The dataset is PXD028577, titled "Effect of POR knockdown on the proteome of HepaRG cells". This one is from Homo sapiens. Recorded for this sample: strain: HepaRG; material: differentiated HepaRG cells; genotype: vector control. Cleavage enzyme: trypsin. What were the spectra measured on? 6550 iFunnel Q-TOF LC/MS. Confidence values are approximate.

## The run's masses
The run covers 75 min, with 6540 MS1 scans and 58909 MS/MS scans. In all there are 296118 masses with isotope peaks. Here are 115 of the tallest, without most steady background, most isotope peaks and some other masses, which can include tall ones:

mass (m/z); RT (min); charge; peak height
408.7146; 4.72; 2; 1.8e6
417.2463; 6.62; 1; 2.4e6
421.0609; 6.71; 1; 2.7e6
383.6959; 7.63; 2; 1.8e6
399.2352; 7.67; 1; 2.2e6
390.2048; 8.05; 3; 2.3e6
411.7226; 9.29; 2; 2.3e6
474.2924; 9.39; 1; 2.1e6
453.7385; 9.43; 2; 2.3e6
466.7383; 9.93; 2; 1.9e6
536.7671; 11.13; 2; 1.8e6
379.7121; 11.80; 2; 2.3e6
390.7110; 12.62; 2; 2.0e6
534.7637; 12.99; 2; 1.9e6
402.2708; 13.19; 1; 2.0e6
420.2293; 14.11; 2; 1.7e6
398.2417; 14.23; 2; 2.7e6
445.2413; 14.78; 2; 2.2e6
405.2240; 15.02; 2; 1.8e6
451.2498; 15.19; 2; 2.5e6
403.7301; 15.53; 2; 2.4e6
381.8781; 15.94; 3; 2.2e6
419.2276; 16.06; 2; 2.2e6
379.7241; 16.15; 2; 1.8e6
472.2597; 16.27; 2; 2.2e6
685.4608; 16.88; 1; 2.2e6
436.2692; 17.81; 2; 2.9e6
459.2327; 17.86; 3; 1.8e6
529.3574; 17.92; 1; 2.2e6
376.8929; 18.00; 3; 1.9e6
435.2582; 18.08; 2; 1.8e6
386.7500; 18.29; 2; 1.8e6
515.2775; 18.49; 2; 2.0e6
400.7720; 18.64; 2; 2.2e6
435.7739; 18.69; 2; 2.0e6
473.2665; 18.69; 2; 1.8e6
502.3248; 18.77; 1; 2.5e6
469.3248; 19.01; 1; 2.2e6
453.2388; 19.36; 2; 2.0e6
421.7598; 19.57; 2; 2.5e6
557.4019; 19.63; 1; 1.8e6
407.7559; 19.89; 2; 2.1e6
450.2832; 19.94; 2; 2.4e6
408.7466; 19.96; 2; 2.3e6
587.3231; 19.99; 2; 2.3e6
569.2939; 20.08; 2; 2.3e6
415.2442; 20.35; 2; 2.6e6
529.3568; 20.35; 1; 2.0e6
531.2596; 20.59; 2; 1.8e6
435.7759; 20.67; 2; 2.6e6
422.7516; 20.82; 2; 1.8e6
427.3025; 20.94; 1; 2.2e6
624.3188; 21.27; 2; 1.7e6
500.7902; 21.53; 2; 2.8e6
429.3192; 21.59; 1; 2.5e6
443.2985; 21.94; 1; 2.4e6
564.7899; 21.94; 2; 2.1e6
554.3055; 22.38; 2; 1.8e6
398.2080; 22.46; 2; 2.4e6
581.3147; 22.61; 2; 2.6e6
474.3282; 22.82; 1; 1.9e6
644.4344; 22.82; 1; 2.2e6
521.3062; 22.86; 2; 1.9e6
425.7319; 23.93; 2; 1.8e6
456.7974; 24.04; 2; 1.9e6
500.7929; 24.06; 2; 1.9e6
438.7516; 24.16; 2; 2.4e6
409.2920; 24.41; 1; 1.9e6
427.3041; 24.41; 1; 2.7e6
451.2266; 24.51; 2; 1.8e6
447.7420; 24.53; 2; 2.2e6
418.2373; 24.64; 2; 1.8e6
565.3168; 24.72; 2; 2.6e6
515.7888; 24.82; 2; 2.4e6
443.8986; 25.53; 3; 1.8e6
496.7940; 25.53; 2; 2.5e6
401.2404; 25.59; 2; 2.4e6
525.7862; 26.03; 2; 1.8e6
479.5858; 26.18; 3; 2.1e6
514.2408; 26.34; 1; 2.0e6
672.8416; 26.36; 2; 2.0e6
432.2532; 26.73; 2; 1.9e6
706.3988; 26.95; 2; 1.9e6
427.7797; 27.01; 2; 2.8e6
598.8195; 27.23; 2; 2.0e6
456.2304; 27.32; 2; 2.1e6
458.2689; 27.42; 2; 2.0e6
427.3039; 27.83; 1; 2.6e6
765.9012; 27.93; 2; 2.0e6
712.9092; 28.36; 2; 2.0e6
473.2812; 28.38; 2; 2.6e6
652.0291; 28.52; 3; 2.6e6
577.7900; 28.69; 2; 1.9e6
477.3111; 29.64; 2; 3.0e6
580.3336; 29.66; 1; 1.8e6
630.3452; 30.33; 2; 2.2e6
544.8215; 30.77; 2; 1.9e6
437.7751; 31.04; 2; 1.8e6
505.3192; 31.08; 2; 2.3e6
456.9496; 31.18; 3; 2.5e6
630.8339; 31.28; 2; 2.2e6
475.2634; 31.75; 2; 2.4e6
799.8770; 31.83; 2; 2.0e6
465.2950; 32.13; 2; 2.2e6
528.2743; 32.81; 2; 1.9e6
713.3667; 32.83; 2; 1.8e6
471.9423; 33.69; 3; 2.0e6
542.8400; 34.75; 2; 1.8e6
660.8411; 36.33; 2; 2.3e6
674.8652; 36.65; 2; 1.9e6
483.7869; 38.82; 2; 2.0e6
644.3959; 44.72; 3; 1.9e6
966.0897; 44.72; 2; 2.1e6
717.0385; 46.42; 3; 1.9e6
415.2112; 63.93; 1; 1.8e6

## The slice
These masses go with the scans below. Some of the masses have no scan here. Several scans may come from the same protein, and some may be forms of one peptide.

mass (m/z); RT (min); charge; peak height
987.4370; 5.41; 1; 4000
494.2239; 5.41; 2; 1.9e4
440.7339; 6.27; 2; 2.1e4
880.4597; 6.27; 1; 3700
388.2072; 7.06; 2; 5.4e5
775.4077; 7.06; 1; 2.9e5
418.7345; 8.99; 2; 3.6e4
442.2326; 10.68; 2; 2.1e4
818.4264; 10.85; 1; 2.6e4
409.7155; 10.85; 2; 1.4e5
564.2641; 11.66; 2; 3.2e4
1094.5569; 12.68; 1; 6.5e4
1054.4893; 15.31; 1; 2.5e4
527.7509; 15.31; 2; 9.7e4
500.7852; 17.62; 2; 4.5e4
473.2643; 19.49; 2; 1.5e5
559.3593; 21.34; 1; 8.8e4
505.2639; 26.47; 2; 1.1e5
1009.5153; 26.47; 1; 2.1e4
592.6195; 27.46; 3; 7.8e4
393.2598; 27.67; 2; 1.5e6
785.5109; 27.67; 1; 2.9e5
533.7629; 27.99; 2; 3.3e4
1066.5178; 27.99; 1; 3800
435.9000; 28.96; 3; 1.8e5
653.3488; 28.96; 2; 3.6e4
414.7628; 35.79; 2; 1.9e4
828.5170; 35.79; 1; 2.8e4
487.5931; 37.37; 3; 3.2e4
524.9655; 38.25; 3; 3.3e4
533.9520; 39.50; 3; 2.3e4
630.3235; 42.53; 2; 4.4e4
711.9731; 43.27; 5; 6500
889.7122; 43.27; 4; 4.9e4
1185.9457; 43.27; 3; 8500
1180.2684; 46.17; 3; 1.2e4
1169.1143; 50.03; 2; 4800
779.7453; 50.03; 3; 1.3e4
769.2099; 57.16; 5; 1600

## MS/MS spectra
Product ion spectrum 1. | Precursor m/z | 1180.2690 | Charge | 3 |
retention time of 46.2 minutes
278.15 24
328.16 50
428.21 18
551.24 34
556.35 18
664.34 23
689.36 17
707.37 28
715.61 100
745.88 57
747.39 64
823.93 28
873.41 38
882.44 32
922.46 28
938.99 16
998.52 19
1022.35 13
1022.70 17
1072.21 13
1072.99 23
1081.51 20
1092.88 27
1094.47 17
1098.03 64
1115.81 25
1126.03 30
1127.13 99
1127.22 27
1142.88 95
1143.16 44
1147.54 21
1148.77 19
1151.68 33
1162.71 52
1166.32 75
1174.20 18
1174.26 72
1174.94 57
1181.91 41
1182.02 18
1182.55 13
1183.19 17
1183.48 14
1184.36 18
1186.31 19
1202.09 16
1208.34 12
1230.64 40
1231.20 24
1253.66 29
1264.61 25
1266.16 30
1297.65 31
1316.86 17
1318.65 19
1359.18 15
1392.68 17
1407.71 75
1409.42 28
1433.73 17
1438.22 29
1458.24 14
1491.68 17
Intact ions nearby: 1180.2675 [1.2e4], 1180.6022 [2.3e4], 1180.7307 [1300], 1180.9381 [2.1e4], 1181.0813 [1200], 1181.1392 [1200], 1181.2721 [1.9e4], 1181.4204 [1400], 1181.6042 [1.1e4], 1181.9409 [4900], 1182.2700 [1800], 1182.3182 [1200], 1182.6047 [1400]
Plausible peptides: {"(-17.03)-QSKPVTTPEEIAQVATISANGDKEIGNIISDAMK": "low"}
Identified fragments: 278.15 [y2]; 664.34 [y6]; 1433.73 [y13]; 745.88 [y14++]; 1359.18 [y26++]; 1407.71 [y27++]; 1458.24 [y28++]; 1392.68 [b13]; 1438.22 [b28++]; 873.41 [y17-NH3++]; 707.37 [b7-H2O]; 823.93 [b16-NH3++]; 1230.64 [b24-H2O++]; 1174.26 [parent-H2O+++]

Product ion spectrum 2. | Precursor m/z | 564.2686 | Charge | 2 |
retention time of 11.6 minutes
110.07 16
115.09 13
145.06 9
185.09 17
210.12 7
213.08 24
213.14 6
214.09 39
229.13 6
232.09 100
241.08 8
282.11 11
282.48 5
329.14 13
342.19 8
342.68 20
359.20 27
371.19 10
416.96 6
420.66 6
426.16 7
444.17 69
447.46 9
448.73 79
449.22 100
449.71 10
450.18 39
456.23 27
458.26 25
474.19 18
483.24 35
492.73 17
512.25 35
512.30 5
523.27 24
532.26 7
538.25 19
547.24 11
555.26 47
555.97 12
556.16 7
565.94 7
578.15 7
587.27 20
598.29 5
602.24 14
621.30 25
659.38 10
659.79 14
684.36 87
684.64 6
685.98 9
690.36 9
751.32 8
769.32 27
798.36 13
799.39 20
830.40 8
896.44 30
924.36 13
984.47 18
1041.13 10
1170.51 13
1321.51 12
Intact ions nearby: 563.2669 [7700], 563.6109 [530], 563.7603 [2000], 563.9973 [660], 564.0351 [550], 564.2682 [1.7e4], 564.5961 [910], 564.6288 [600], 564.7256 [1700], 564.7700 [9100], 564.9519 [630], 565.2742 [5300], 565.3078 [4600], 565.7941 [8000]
Plausible peptides: {"SGSPDPEVPSR": "high"}
Identified fragments: 359.20 [y3]; 458.26 [y4]; 684.36 [y6]; 342.68 [y6++]; 799.39 [y7]; 896.44 [y8]; 448.73 [y8++]; 145.06 [b2]; 232.09 [b3]; 329.14 [b4]; 444.17 [b5]; 769.32 [b8]; 483.24 [y9-H2O++]; 426.16 [b5-H2O]; 751.32 [b8-H2O]; 555.26 [parent-H2O++]; 185.09 [int. SP]; 213.08 [int. PD]

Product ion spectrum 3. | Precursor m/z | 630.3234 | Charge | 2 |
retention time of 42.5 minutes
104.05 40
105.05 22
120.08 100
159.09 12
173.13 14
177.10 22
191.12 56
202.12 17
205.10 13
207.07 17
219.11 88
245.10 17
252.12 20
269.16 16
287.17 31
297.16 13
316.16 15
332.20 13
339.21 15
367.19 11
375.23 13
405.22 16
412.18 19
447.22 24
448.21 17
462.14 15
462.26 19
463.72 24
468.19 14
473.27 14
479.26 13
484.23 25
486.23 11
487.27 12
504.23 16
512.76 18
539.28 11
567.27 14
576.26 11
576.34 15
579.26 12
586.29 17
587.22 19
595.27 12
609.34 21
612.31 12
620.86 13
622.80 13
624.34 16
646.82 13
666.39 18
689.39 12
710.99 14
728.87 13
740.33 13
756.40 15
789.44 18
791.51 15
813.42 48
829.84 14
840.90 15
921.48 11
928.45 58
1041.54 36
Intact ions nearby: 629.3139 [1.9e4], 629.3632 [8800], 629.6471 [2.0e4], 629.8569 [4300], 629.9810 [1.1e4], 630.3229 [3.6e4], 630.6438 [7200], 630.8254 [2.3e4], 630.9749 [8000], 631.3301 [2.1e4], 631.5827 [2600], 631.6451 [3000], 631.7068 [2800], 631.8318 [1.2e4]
Plausible peptides: {"FALDGFFSSIR": "high"}
Identified fragments: 375.23 [y3]; 462.26 [y4]; 609.34 [y5]; 756.40 [y6]; 813.42 [y7]; 928.45 [y8]; 1041.54 [y9]; 219.11 [b2]; 332.20 [b3]; 447.22 [b4]; 512.76 [y9-NH3++]; 486.23 [b5-H2O]; 191.12 [a2]; 120.08 [imm F]

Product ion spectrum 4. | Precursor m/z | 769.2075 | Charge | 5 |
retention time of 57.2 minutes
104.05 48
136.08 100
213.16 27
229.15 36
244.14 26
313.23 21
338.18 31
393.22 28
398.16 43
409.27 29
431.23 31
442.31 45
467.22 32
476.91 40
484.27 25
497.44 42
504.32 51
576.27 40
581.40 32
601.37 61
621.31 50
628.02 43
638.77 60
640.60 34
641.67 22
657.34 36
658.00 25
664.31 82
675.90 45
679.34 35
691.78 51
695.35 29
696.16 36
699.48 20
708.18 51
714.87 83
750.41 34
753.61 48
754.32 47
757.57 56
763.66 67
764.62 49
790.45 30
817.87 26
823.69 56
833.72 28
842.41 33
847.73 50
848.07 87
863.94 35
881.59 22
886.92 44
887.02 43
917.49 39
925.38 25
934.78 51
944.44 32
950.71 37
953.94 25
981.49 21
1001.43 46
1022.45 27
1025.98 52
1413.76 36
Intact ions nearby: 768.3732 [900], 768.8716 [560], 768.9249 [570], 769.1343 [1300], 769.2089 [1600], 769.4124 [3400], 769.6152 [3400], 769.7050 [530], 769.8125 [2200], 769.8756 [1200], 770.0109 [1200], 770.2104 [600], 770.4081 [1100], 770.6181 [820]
Plausible peptides: {"VLVTGGAGYIGSHTVLELLEAGYLPVVIDNFHNAFR": "low"}
Identified fragments: 393.22 [y3]; 714.87 [y12++]; 476.91 [y12+++]; 981.49 [y17++]; 213.16 [b2]; 657.34 [b14++]; 136.08 [imm Y]

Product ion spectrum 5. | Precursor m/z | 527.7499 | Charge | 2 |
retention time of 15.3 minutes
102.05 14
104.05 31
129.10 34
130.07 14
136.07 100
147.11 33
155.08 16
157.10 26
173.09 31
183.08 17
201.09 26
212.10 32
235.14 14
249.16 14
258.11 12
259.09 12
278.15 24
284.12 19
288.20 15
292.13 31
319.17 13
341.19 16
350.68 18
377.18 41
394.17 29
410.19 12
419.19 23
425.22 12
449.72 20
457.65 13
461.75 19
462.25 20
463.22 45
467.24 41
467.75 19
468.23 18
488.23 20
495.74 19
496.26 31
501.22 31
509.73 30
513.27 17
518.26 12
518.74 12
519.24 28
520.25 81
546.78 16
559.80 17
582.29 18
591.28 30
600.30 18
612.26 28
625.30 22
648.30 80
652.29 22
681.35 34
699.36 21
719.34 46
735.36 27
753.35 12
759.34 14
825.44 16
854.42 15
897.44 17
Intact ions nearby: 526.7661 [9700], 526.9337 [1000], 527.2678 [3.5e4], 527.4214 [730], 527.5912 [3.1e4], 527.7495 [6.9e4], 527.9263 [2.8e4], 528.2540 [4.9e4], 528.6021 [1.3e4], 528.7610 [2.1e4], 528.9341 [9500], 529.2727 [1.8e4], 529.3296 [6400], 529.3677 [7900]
Plausible peptides: {"EATQEAFMK": "high"}
Identified fragments: 147.11 [y1]; 278.15 [y2]; 425.22 [y3]; 496.26 [y4]; 625.30 [y5]; 753.35 [y6]; 377.18 [y6++]; 854.42 [y7]; 463.22 [y8++]; 201.09 [b2]; 129.10 [y1-H2O]; 735.36 [y6-H2O]; 419.19 [y7-NH3++]; 183.08 [b2-H2O]; 284.12 [b3-H2O]; 612.26 [b6-H2O]; 759.34 [b7-H2O]; 102.05 [a1]; 173.09 [a2]; 518.74 [parent-H2O++]; 519.24 [parent-NH3++]; 104.05 [imm M]

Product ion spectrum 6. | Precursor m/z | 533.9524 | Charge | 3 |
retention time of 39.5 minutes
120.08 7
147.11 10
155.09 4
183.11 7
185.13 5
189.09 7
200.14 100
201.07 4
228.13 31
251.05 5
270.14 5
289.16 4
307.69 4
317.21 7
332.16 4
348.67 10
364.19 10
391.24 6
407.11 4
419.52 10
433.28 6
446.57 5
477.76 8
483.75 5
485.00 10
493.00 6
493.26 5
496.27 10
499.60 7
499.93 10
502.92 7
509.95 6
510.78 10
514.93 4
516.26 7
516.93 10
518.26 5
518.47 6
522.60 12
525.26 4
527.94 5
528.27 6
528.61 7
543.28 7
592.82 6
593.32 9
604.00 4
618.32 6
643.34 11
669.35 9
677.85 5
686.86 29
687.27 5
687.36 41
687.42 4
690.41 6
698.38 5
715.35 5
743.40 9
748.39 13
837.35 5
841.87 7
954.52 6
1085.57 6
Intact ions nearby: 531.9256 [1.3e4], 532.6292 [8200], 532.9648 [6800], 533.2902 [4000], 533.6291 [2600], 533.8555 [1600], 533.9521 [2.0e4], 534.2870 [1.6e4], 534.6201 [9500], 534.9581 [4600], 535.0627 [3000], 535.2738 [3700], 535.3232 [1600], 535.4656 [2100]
Plausible peptides: {"NLSTVMDEIHTVLK": "high"}
Identified fragments: 147.11 [y1]; 954.52 [y8]; 477.76 [y8++]; 1085.57 [y9]; 543.28 [y9++]; 592.82 [y10++]; 643.34 [y11++]; 686.86 [y12++]; 743.40 [y13++]; 228.13 [b2]; 677.85 [y12-H2O++]; 200.14 [a2]; 527.94 [parent-H2O+++]; 528.27 [parent-NH3+++]; 332.16 [int. TVM]; 528.61 [parent-NH3+++ M+1]; 593.32 [y10++ M+1]; 687.36 [y12++ M+1]

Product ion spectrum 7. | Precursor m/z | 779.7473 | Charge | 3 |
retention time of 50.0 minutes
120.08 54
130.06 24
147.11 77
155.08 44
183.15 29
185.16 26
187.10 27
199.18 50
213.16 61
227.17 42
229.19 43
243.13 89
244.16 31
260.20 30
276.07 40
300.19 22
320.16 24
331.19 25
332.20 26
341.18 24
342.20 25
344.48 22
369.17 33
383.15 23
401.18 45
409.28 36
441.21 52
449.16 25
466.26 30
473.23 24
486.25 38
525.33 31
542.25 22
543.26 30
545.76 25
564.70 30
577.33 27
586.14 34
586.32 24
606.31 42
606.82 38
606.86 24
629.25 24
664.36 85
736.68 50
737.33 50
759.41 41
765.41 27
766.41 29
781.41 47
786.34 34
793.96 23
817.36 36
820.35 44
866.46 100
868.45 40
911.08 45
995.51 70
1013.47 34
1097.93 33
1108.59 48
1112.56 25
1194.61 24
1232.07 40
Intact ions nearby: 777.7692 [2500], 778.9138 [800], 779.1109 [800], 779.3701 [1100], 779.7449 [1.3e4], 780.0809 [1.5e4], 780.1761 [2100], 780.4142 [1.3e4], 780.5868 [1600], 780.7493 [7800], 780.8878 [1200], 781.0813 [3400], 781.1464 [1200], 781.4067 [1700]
Plausible peptides: {"LIDMLSEAGLSVIETTSFVSPK": "high"}
Identified fragments: 147.11 [y1]; 244.16 [y2]; 331.19 [y3]; 577.33 [y5]; 664.36 [y6]; 765.41 [y7]; 866.46 [y8]; 995.51 [y9]; 1108.59 [y10]; 1112.56 [y21++]; 227.17 [b2]; 342.20 [b3]; 473.23 [b4]; 586.32 [b5]; 759.41 [y15-H2O++]; 199.18 [a2]; 300.19 [int. LSV]; 120.08 [imm F]

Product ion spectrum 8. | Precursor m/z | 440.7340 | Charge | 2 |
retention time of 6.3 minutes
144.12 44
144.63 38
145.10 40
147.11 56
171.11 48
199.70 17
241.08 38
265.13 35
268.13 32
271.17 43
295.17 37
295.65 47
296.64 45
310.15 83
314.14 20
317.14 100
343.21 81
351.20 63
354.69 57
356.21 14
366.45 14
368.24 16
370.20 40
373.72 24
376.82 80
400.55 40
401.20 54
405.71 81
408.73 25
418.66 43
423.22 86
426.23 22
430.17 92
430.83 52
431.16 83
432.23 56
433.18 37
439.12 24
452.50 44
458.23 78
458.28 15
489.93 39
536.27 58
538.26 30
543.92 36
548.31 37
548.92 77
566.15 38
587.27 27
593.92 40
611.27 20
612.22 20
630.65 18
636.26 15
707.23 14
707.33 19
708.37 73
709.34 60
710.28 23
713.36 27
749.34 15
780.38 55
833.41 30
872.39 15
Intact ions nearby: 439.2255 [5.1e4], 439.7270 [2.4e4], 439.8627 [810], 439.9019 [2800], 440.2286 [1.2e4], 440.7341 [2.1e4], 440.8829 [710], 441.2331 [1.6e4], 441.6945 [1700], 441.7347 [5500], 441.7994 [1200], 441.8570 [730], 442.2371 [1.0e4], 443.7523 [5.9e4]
Plausible peptides: {"ATHLDPAR": "fairly high"}
Identified fragments: 343.21 [y3]; 458.23 [y4]; 708.37 [y6]; 354.69 [y6++]; 310.15 [b3]; 538.26 [b5]; 145.10 [a2]

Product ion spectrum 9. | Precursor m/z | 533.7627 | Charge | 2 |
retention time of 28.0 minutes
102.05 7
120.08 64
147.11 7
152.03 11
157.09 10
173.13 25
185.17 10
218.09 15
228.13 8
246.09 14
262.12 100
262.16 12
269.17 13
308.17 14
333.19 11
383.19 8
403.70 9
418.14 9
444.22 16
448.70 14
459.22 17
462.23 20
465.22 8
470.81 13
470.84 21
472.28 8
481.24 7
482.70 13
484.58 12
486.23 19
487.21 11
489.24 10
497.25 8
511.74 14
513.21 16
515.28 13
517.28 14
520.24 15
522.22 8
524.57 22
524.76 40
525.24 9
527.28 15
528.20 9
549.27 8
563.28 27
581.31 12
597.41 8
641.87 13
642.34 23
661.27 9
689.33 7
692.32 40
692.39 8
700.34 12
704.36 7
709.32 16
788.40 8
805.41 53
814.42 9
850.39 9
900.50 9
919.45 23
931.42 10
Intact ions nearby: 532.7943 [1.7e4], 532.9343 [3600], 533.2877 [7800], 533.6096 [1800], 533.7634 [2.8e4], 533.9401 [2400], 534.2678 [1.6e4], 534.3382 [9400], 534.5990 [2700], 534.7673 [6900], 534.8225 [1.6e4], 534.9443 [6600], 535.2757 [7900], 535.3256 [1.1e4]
Plausible peptides: {"FNLETEWK": "high"}
Identified fragments: 147.11 [y1]; 333.19 [y2]; 462.23 [y3]; 563.28 [y4]; 692.32 [y5]; 805.41 [y6]; 919.45 [y7]; 262.12 [b2]; 444.22 [y3-H2O]; 486.23 [b4-H2O]; 524.76 [parent-H2O++]; 525.24 [parent-NH3++]; 102.05 [imm E]; 120.08 [imm F]

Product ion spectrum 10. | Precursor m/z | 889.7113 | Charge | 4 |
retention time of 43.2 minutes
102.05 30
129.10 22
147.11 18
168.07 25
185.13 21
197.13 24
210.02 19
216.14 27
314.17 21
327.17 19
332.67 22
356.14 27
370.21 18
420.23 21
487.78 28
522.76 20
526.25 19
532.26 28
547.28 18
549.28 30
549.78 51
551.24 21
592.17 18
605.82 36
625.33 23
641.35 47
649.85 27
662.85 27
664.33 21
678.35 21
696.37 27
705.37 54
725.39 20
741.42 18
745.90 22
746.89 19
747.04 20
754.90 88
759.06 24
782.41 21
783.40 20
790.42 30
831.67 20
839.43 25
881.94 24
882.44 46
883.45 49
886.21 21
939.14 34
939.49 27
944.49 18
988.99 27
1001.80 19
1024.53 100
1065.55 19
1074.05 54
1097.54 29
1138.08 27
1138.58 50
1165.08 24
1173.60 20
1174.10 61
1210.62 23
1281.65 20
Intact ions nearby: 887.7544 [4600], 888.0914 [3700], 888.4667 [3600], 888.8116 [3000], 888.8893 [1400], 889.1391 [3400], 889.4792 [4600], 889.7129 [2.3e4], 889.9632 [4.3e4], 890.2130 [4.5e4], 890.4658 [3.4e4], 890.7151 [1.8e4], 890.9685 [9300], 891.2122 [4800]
Plausible peptides: {"QSKPVTTPEEIAQVATISANGDKEIGNIISDAMK": "fairly high"}
Identified fragments: 551.24 [y5]; 664.33 [y6]; 332.67 [y6++]; 881.94 [y17++]; 988.99 [y19++]; 1024.53 [y20++]; 1074.05 [y21++]; 1138.08 [y22++]; 759.06 [y22+++]; 1173.60 [y23++]; 641.35 [b6]; 420.23 [b8++]; 1097.54 [b10]; 549.28 [b10++]; 1210.62 [b11]; 605.82 [b11++]; 1281.65 [b12]; 705.37 [b13++]; 754.90 [b14++]; 790.42 [b15++]; 129.10 [y1-H2O]; 522.76 [y10-NH3++]; 1065.55 [y21-NH3++]; 1165.08 [y23-NH3++]; 327.17 [b3-NH3]; 725.39 [b7-NH3]; 696.37 [b13-H2O++]; 745.90 [b14-H2O++]; 185.13 [int. IA]; 197.13 [int. PV]; 314.17 [int. EIA]; 356.14 [int. PEE]; 370.21 [int. AQVA]; 102.05 [imm E]; 882.44 [y17++ M+1]; 1138.58 [y22++ M+1]

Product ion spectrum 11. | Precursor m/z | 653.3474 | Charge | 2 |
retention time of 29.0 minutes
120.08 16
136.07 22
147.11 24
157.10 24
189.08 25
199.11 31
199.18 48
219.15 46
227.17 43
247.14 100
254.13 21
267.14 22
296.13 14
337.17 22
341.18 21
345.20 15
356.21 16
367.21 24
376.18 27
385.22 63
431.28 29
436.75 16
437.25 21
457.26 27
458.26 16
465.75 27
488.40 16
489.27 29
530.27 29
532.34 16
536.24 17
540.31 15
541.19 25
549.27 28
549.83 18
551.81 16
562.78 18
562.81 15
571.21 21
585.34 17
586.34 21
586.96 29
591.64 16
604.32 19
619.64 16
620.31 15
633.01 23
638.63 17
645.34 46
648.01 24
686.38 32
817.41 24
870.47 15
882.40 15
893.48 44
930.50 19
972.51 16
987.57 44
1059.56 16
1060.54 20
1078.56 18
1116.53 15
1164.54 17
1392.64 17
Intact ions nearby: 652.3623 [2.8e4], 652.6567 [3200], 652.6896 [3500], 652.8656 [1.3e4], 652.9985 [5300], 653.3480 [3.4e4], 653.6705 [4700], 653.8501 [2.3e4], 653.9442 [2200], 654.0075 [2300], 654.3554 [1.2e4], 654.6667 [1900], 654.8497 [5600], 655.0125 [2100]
Plausible peptides: {"VFELMTSLHTK": "high"}
Identified fragments: 147.11 [y1]; 385.22 [y3]; 585.34 [y5]; 686.38 [y6]; 817.41 [y7]; 930.50 [y8]; 465.75 [y8++]; 1059.56 [y9]; 530.27 [y9++]; 247.14 [b2]; 376.18 [b3]; 489.27 [b4]; 620.31 [b5]; 367.21 [y3-H2O]; 219.15 [a2]; 120.08 [imm F]

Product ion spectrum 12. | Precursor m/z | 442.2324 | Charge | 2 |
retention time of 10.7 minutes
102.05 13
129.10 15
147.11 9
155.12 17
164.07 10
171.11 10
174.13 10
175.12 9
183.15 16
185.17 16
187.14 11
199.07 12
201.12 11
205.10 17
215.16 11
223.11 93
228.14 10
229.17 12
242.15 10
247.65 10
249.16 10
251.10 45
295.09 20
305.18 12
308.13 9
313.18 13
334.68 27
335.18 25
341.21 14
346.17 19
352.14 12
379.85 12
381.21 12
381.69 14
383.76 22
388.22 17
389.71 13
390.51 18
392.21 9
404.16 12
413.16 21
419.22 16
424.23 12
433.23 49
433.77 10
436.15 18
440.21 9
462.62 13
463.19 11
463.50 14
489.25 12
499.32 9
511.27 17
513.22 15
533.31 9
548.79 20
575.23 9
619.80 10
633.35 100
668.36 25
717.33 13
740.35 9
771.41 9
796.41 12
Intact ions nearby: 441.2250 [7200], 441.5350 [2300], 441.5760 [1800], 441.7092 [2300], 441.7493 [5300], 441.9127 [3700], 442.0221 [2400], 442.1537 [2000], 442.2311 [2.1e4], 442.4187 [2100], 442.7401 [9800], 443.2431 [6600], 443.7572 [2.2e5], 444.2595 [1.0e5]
Plausible peptides: {"SYTLNGTK": "fairly high"}
Identified fragments: 147.11 [y1]; 305.18 [y3]; 419.22 [y4]; 633.35 [y6]; 796.41 [y7]; 251.10 [b2]; 352.14 [b3]; 129.10 [y1-H2O]; 389.71 [y7-H2O++]; 223.11 [a2]

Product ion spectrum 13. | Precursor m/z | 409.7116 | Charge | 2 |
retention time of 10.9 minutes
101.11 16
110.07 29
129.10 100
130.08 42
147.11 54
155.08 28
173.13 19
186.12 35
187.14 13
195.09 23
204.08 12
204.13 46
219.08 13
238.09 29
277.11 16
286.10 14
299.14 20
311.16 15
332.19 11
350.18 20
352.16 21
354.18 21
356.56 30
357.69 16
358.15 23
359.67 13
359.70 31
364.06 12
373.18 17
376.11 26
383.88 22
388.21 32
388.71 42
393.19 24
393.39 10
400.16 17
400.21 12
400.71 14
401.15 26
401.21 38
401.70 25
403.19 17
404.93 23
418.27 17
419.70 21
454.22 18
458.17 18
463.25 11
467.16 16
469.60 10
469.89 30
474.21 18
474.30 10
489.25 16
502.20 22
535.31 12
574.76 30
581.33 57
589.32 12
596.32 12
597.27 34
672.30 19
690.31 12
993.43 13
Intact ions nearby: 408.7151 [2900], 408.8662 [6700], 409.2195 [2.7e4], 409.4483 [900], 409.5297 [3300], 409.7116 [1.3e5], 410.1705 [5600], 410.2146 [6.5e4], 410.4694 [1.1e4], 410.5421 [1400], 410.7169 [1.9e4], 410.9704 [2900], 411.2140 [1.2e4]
Plausible peptides: {"(+43.01)-GHYTIGK": "fairly high"}
Identified fragments: 147.11 [y1]; 204.13 [y2]; 418.27 [y4]; 581.33 [y5]; 359.70 [y6++]; 238.09 [b2]; 401.15 [b3]; 502.20 [b4]; 672.30 [b6]; 129.10 [y1-H2O]; 130.08 [y1-NH3]; 186.12 [y2-H2O]; 597.27 [b5-H2O]; 299.14 [b5-H2O++]; 474.21 [a4]; 101.11 [imm K]; 110.07 [imm H]

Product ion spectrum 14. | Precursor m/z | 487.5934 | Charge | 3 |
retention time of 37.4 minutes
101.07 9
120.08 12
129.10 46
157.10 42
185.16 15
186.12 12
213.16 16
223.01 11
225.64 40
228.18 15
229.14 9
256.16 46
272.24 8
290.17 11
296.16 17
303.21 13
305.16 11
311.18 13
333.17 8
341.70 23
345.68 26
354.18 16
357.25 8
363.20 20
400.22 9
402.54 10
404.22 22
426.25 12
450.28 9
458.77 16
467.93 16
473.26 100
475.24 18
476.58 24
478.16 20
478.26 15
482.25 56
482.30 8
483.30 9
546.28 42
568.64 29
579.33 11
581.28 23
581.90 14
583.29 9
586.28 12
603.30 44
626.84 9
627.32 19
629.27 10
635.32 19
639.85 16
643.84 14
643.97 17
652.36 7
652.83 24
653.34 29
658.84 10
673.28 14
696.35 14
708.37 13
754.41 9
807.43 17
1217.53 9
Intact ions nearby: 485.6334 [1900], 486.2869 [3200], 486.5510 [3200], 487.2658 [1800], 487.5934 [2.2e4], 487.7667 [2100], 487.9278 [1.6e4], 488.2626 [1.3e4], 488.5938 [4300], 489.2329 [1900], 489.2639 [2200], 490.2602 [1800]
Plausible peptides: {"(+43.01)-LVNHFVEEFKR": "fairly high"}
Identified fragments: 303.21 [y2]; 450.28 [y3]; 225.64 [y3++]; 579.33 [y4]; 290.17 [y4++]; 708.37 [y5]; 807.43 [y6]; 404.22 [y6++]; 546.28 [y8++]; 603.30 [y9++]; 652.83 [y10++]; 157.10 [b1]; 256.16 [b2]; 345.68 [y5-H2O++]; 643.84 [y10-H2O++]; 635.32 [b10-NH3++]; 129.10 [a1]; 120.08 [imm F]; 653.34 [y10++ M+1]

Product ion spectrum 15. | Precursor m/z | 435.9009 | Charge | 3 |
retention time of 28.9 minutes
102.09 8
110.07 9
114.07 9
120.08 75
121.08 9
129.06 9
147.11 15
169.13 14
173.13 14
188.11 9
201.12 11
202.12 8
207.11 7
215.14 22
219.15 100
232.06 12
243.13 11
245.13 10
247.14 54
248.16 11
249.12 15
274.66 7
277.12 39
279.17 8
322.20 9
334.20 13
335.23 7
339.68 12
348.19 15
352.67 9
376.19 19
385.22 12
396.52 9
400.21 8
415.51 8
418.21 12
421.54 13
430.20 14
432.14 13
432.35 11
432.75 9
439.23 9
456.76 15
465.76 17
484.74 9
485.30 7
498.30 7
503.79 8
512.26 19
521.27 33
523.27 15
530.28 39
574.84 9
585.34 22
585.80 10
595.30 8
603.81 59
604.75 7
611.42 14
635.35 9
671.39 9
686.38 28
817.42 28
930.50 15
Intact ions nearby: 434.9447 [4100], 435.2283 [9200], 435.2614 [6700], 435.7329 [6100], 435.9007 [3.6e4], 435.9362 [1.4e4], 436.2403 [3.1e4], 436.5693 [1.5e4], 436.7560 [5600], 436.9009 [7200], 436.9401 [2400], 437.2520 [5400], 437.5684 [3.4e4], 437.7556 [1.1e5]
Same neutral mass as scan 11, at another charge and at about the same time. Shared peaks include scan 11's b3, y3, y5, y6, y7, y8, y8++ and y9++.
Plausible peptides: {"VFELMTSLHTK": "high"}
Identified fragments: 385.22 [y3]; 498.30 [y4]; 585.34 [y5]; 686.38 [y6]; 817.42 [y7]; 930.50 [y8]; 465.76 [y8++]; 530.28 [y9++]; 603.81 [y10++]; 247.14 [b2]; 376.19 [b3]; 400.21 [y7-H2O++]; 456.76 [y8-H2O++]; 521.27 [y9-H2O++]; 595.30 [y10-NH3++]; 219.15 [a2]; 348.19 [a3]; 173.13 [int. SL-CO]; 201.12 [int. SL]; 215.14 [int. EL-CO]; 243.13 [int. EL]; 245.13 [int. LM]; 249.12 [int. FE-CO]; 277.12 [int. FE]; 439.23 [int. TSLH]; 110.07 [imm H]; 120.08 [imm F]

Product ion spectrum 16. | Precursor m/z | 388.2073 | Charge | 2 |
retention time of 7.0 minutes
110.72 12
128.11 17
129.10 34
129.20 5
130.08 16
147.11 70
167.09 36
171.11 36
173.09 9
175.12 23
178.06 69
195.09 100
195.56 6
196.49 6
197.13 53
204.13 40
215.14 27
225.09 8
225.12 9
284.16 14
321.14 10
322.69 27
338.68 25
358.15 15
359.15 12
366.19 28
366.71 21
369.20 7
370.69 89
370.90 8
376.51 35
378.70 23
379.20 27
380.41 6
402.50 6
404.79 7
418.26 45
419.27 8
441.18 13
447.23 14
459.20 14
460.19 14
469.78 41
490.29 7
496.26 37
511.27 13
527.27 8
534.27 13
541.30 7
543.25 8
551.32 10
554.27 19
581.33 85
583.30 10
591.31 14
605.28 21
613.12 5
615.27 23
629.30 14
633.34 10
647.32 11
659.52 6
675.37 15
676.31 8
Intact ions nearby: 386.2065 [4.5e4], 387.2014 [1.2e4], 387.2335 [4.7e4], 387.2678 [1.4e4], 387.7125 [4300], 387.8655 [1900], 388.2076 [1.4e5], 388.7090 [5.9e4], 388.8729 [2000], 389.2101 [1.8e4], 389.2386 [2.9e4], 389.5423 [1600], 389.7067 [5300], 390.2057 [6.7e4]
Relative to scan 13, this peptide measures about 43.01 Da lighter. Recurring here: that scan's y1, y2, y4 and y5. Moved by the same mass: that scan's b2 to 195.09, b3 to 358.15, b4 to 459.20, b6 to 629.30.
Plausible peptides: {"GHYTIGK": "high"}
Identified fragments: 147.11 [y1]; 204.13 [y2]; 418.26 [y4]; 581.33 [y5]; 195.09 [b2]; 358.15 [b3]; 459.20 [b4]; 629.30 [b6]; 130.08 [y1-NH3]; 554.27 [b5-H2O]; 167.09 [a2]; 379.20 [parent-H2O++]

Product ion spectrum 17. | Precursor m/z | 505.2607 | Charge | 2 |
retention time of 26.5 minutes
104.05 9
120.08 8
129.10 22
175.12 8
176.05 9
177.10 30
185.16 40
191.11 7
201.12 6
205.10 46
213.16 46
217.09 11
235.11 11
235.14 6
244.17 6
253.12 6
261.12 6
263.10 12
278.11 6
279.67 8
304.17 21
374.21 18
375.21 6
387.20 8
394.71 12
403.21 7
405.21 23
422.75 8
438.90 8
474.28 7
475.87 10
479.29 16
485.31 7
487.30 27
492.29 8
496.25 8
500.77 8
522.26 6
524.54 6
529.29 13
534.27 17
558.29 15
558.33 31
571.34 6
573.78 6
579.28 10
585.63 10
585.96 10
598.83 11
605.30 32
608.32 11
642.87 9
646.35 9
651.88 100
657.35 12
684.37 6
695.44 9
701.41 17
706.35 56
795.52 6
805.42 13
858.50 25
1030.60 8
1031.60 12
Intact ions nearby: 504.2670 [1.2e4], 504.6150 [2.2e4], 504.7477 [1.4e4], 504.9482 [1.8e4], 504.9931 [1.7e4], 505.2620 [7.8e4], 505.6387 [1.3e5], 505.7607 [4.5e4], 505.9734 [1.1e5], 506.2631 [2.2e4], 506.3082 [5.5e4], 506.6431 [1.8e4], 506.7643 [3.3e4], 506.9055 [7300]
Plausible peptides: {"GFVTADMIR": "high"}
Identified fragments: 175.12 [y1]; 534.27 [y4]; 605.30 [y5]; 706.35 [y6]; 805.42 [y7]; 403.21 [y7++]; 205.10 [b2]; 304.17 [b3]; 405.21 [b4]; 387.20 [b4-H2O]; 177.10 [a2]; 496.25 [parent-H2O++]; 104.05 [imm M]; 120.08 [imm F]
Probable second peptide in the scan: IVGSKPLYVALAQR [z=3] - 213.16 [b2]; 374.21 [y3]; 485.31 [b5]; 487.30 [y4]; 558.33 [y5]; 695.44 [b7]; 858.50 [b8]; 1030.60 [y9]

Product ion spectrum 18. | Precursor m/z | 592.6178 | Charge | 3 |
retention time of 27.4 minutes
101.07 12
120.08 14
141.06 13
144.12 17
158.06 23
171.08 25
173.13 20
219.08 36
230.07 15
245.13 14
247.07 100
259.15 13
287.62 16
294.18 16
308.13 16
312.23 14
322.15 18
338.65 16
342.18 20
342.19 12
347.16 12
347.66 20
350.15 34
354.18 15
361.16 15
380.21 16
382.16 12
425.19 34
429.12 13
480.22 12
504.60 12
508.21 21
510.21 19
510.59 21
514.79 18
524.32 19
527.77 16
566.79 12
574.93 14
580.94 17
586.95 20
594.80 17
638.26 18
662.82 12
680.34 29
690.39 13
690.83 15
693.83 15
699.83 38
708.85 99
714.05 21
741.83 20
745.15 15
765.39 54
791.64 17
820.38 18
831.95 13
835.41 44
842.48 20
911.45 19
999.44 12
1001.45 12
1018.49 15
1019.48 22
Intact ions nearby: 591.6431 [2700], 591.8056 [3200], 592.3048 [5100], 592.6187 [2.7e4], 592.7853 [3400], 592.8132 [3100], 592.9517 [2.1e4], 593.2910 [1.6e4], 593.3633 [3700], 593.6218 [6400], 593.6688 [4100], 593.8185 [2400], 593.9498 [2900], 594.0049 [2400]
Plausible peptides: {"DMLGGNGISDEYHVIR": "fairly high"}
Identified fragments: 524.32 [y4]; 1018.49 [y8]; 594.80 [y10++]; 680.34 [y12++]; 708.85 [y13++]; 765.39 [y14++]; 510.59 [y14+++]; 247.07 [b2]; 1001.45 [y8-NH3]; 699.83 [y13-H2O++]; 219.08 [a2]; 342.18 [int. LGGN]

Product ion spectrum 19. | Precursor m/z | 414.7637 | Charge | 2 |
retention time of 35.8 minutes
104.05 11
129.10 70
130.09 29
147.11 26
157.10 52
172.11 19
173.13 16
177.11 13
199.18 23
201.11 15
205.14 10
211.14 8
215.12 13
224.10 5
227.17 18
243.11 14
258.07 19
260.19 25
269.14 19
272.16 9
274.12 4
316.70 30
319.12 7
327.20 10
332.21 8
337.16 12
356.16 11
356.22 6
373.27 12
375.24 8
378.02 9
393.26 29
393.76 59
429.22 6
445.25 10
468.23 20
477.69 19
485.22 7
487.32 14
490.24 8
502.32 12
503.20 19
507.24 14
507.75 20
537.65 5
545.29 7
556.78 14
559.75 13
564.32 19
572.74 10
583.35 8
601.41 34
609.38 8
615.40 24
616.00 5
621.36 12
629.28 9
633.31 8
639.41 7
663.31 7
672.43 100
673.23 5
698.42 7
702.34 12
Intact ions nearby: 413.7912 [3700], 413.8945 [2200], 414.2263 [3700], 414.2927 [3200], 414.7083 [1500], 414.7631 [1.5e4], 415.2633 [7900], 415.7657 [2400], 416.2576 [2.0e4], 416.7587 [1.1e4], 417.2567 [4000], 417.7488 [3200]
Plausible peptides: {"(+43.01)-IGIEIIK": "fairly high"}
Identified fragments: 147.11 [y1]; 260.19 [y2]; 373.27 [y3]; 502.32 [y4]; 615.40 [y5]; 672.43 [y6]; 157.10 [b1]; 327.20 [b3]; 130.09 [y1-NH3]; 129.10 [a1]

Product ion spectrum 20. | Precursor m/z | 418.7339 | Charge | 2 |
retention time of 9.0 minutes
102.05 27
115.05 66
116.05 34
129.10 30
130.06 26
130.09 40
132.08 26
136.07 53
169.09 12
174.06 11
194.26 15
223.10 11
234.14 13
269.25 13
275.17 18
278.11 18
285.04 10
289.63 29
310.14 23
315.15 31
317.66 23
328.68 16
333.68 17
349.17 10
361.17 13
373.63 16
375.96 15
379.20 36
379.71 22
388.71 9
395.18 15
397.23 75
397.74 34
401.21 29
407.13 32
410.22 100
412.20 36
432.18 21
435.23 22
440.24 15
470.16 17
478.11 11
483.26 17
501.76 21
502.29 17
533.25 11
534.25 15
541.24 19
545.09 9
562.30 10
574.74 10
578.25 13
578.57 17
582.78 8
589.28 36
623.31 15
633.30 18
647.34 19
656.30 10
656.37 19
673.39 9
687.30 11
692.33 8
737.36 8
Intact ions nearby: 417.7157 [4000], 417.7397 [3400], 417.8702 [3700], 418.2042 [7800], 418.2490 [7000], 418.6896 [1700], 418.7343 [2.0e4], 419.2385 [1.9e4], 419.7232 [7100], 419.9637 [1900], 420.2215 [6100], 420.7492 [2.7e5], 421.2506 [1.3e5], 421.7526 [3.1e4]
Plausible peptides: {"YK(+43.01)NIGAK": "very low"}
Identified fragments: 275.17 [y3]; 502.29 [y5]; 673.39 [y6]; 562.30 [b4]; 130.09 [y1-NH3]; 656.37 [y6-NH3]; 328.68 [y6-NH3++]; 432.18 [b3-NH3]; 410.22 [parent-NH3++]; 136.07 [imm Y]

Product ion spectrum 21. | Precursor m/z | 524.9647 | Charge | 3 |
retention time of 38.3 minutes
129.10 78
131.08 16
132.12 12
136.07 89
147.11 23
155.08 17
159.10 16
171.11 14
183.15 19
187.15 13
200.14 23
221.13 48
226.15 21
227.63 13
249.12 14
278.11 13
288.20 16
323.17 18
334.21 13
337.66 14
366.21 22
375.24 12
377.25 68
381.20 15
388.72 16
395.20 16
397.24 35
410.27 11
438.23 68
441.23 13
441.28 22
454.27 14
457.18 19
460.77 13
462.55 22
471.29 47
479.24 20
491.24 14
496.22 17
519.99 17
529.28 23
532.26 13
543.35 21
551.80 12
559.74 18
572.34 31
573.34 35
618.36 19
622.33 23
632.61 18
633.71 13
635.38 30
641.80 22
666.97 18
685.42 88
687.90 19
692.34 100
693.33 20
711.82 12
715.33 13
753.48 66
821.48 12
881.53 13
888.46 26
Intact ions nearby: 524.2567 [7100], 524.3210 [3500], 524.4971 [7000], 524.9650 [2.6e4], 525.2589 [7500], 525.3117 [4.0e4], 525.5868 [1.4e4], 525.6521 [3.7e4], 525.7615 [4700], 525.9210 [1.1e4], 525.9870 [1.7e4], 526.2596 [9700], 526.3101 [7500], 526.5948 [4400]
Plausible peptides: {"FPGINYPVLTPNLK": "fairly high"}
Identified fragments: 147.11 [y1]; 471.29 [y4]; 572.34 [y5]; 685.42 [y6]; 881.53 [y8]; 441.28 [y8++]; 529.28 [b5]; 692.34 [b6]; 888.46 [b8]; 129.10 [y1-H2O]; 454.27 [y4-NH3]; 334.21 [y6-H2O++]; 136.07 [imm Y]

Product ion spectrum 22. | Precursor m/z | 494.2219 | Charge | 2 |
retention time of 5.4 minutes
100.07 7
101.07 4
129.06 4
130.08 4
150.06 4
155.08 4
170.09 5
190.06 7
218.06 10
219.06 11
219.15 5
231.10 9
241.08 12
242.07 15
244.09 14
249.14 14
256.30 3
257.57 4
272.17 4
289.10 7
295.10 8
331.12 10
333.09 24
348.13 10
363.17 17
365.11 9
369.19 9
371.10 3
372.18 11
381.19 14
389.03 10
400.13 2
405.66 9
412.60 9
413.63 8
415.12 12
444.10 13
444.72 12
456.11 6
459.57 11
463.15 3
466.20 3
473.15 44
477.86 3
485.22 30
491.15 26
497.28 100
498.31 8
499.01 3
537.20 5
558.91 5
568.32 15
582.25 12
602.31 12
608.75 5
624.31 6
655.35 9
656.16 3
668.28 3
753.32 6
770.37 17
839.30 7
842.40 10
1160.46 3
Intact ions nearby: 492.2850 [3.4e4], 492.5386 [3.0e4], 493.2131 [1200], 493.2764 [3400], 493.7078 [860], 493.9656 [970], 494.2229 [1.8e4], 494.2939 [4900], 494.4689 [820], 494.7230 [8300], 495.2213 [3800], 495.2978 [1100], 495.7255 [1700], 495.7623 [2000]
Plausible peptides: {"GC(+57.02)DSAPGPAR": "fairly high"}
Identified fragments: 497.28 [y5]; 249.14 [y5++]; 568.32 [y6]; 655.35 [y7]; 770.37 [y8]; 218.06 [b2]; 333.09 [b3]; 491.15 [b5]; 473.15 [b5-H2O]; 190.06 [a2]; 485.22 [parent-H2O++]; 155.08 [int. PG]

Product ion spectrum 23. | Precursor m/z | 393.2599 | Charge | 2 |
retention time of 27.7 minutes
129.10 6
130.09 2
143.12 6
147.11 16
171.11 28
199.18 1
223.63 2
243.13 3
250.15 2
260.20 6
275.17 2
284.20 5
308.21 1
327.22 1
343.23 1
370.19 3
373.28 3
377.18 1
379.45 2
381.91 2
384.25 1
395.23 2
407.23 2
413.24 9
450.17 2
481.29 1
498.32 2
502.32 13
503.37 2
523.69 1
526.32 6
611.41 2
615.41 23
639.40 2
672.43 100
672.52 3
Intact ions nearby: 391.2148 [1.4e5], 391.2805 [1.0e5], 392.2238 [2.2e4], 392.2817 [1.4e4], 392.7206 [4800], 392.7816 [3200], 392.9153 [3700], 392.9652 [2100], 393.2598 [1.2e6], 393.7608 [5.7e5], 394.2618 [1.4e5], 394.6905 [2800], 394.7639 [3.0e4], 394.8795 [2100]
Against scan 19, the neutral mass is about 43.01 Da lighter. Shared peaks include that scan's y1, y2, y3, y4, y5 and y6. Moved by the same mass: that scan's b3 to 284.20.
Plausible peptides: {"IGIEIIK": "high"}
Identified fragments: 147.11 [y1]; 260.20 [y2]; 373.28 [y3]; 502.32 [y4]; 615.41 [y5]; 308.21 [y5++]; 672.43 [y6]; 171.11 [b2]; 284.20 [b3]; 413.24 [b4]; 526.32 [b5]; 639.40 [b6]; 130.09 [y1-NH3]; 395.23 [b4-H2O]; 143.12 [a2]; 498.32 [a5]; 611.41 [a6]; 384.25 [parent-H2O++]; 243.13 [int. IE]

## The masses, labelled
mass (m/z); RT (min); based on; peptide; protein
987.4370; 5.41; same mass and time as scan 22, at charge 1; GC(+57.02)DSAPGPAR; EZHIP
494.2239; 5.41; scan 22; GC(+57.02)DSAPGPAR; EZHIP
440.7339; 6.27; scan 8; ATHLDPAR; EZHIP
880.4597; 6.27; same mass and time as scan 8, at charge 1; ATHLDPAR; EZHIP
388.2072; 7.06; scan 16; GHYTIGK; TUBA1B (or a close relative)
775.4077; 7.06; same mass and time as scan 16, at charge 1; GHYTIGK; TUBA1B (or a close relative)
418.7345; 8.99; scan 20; YK(+43.01)NIGAK (only a guess); HSPD1, if the peptide is right
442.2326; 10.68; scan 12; SYTLNGTK; GCDH
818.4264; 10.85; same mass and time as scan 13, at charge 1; (+43.01)-GHYTIGK; TUBA1B (or a close relative)
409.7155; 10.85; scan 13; (+43.01)-GHYTIGK; TUBA1B (or a close relative)
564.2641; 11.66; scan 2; SGSPDPEVPSR; EZHIP
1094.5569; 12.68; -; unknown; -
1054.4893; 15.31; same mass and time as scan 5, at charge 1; EATQEAFMK; ALDOB
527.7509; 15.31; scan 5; EATQEAFMK; ALDOB
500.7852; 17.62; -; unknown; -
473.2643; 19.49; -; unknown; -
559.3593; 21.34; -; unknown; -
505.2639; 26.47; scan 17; GFVTADMIR; CYB5R1
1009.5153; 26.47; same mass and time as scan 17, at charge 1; GFVTADMIR; CYB5R1
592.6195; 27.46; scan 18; DMLGGNGISDEYHVIR; GCDH
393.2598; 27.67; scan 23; IGIEIIK; HSPD1
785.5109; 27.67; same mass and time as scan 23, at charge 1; IGIEIIK; HSPD1
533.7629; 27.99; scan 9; FNLETEWK; OPA1
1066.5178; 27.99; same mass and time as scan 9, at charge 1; FNLETEWK; OPA1
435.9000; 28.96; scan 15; VFELMTSLHTK; PSME1
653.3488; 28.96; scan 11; VFELMTSLHTK; PSME1
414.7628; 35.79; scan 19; (+43.01)-IGIEIIK; HSPD1
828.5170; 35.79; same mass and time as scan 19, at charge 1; (+43.01)-IGIEIIK; HSPD1
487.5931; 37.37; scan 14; (+43.01)-LVNHFVEEFKR; HSPA1A
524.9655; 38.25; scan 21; FPGINYPVLTPNLK; HMGCL
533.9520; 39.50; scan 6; NLSTVMDEIHTVLK; CCAR1
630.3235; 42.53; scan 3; FALDGFFSSIR; HSD11B1
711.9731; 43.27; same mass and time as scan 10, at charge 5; QSKPVTTPEEIAQVATISANGDKEIGNIISDAMK; HSPD1
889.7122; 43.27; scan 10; QSKPVTTPEEIAQVATISANGDKEIGNIISDAMK; HSPD1
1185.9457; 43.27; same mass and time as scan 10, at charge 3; QSKPVTTPEEIAQVATISANGDKEIGNIISDAMK; HSPD1
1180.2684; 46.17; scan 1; (-17.03)-QSKPVTTPEEIAQVATISANGDKEIGNIISDAMK (uncertain); HSPD1, if the peptide is right
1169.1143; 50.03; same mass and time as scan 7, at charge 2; LIDMLSEAGLSVIETTSFVSPK; HMGCL
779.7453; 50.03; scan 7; LIDMLSEAGLSVIETTSFVSPK; HMGCL
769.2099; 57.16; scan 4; VLVTGGAGYIGSHTVLELLEAGYLPVVIDNFHNAFR (uncertain); GALE, if the peptide is right

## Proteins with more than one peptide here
- Scans 2, 8 and 22: 3 peptides of EZH inhibitory protein (EZHIP, Q86X51). These scans cover residues 250-257, 281-290 and 385-395 of its 503 residues.
- Scans 7 and 21: 2 peptides of Hydroxymethylglutaryl-CoA lyase, mitochondrial (HMGCL, P35914). These scans cover residues 59-80 and 98-111 of its 325 residues.
- Scans 10, 19 and 23: 2 peptides of 60 kDa heat shock protein, mitochondrial (HSPD1, P10809). These scans cover residues 158-191 and 463-469 of its 573 residues. Scans 1 and 20 may belong here too.
- Scans 12 and 18: 2 peptides of Glutaryl-CoA dehydrogenase, mitochondrial (GCDH, Q92947). These scans cover residues 203-210 and 387-402 of its 438 residues.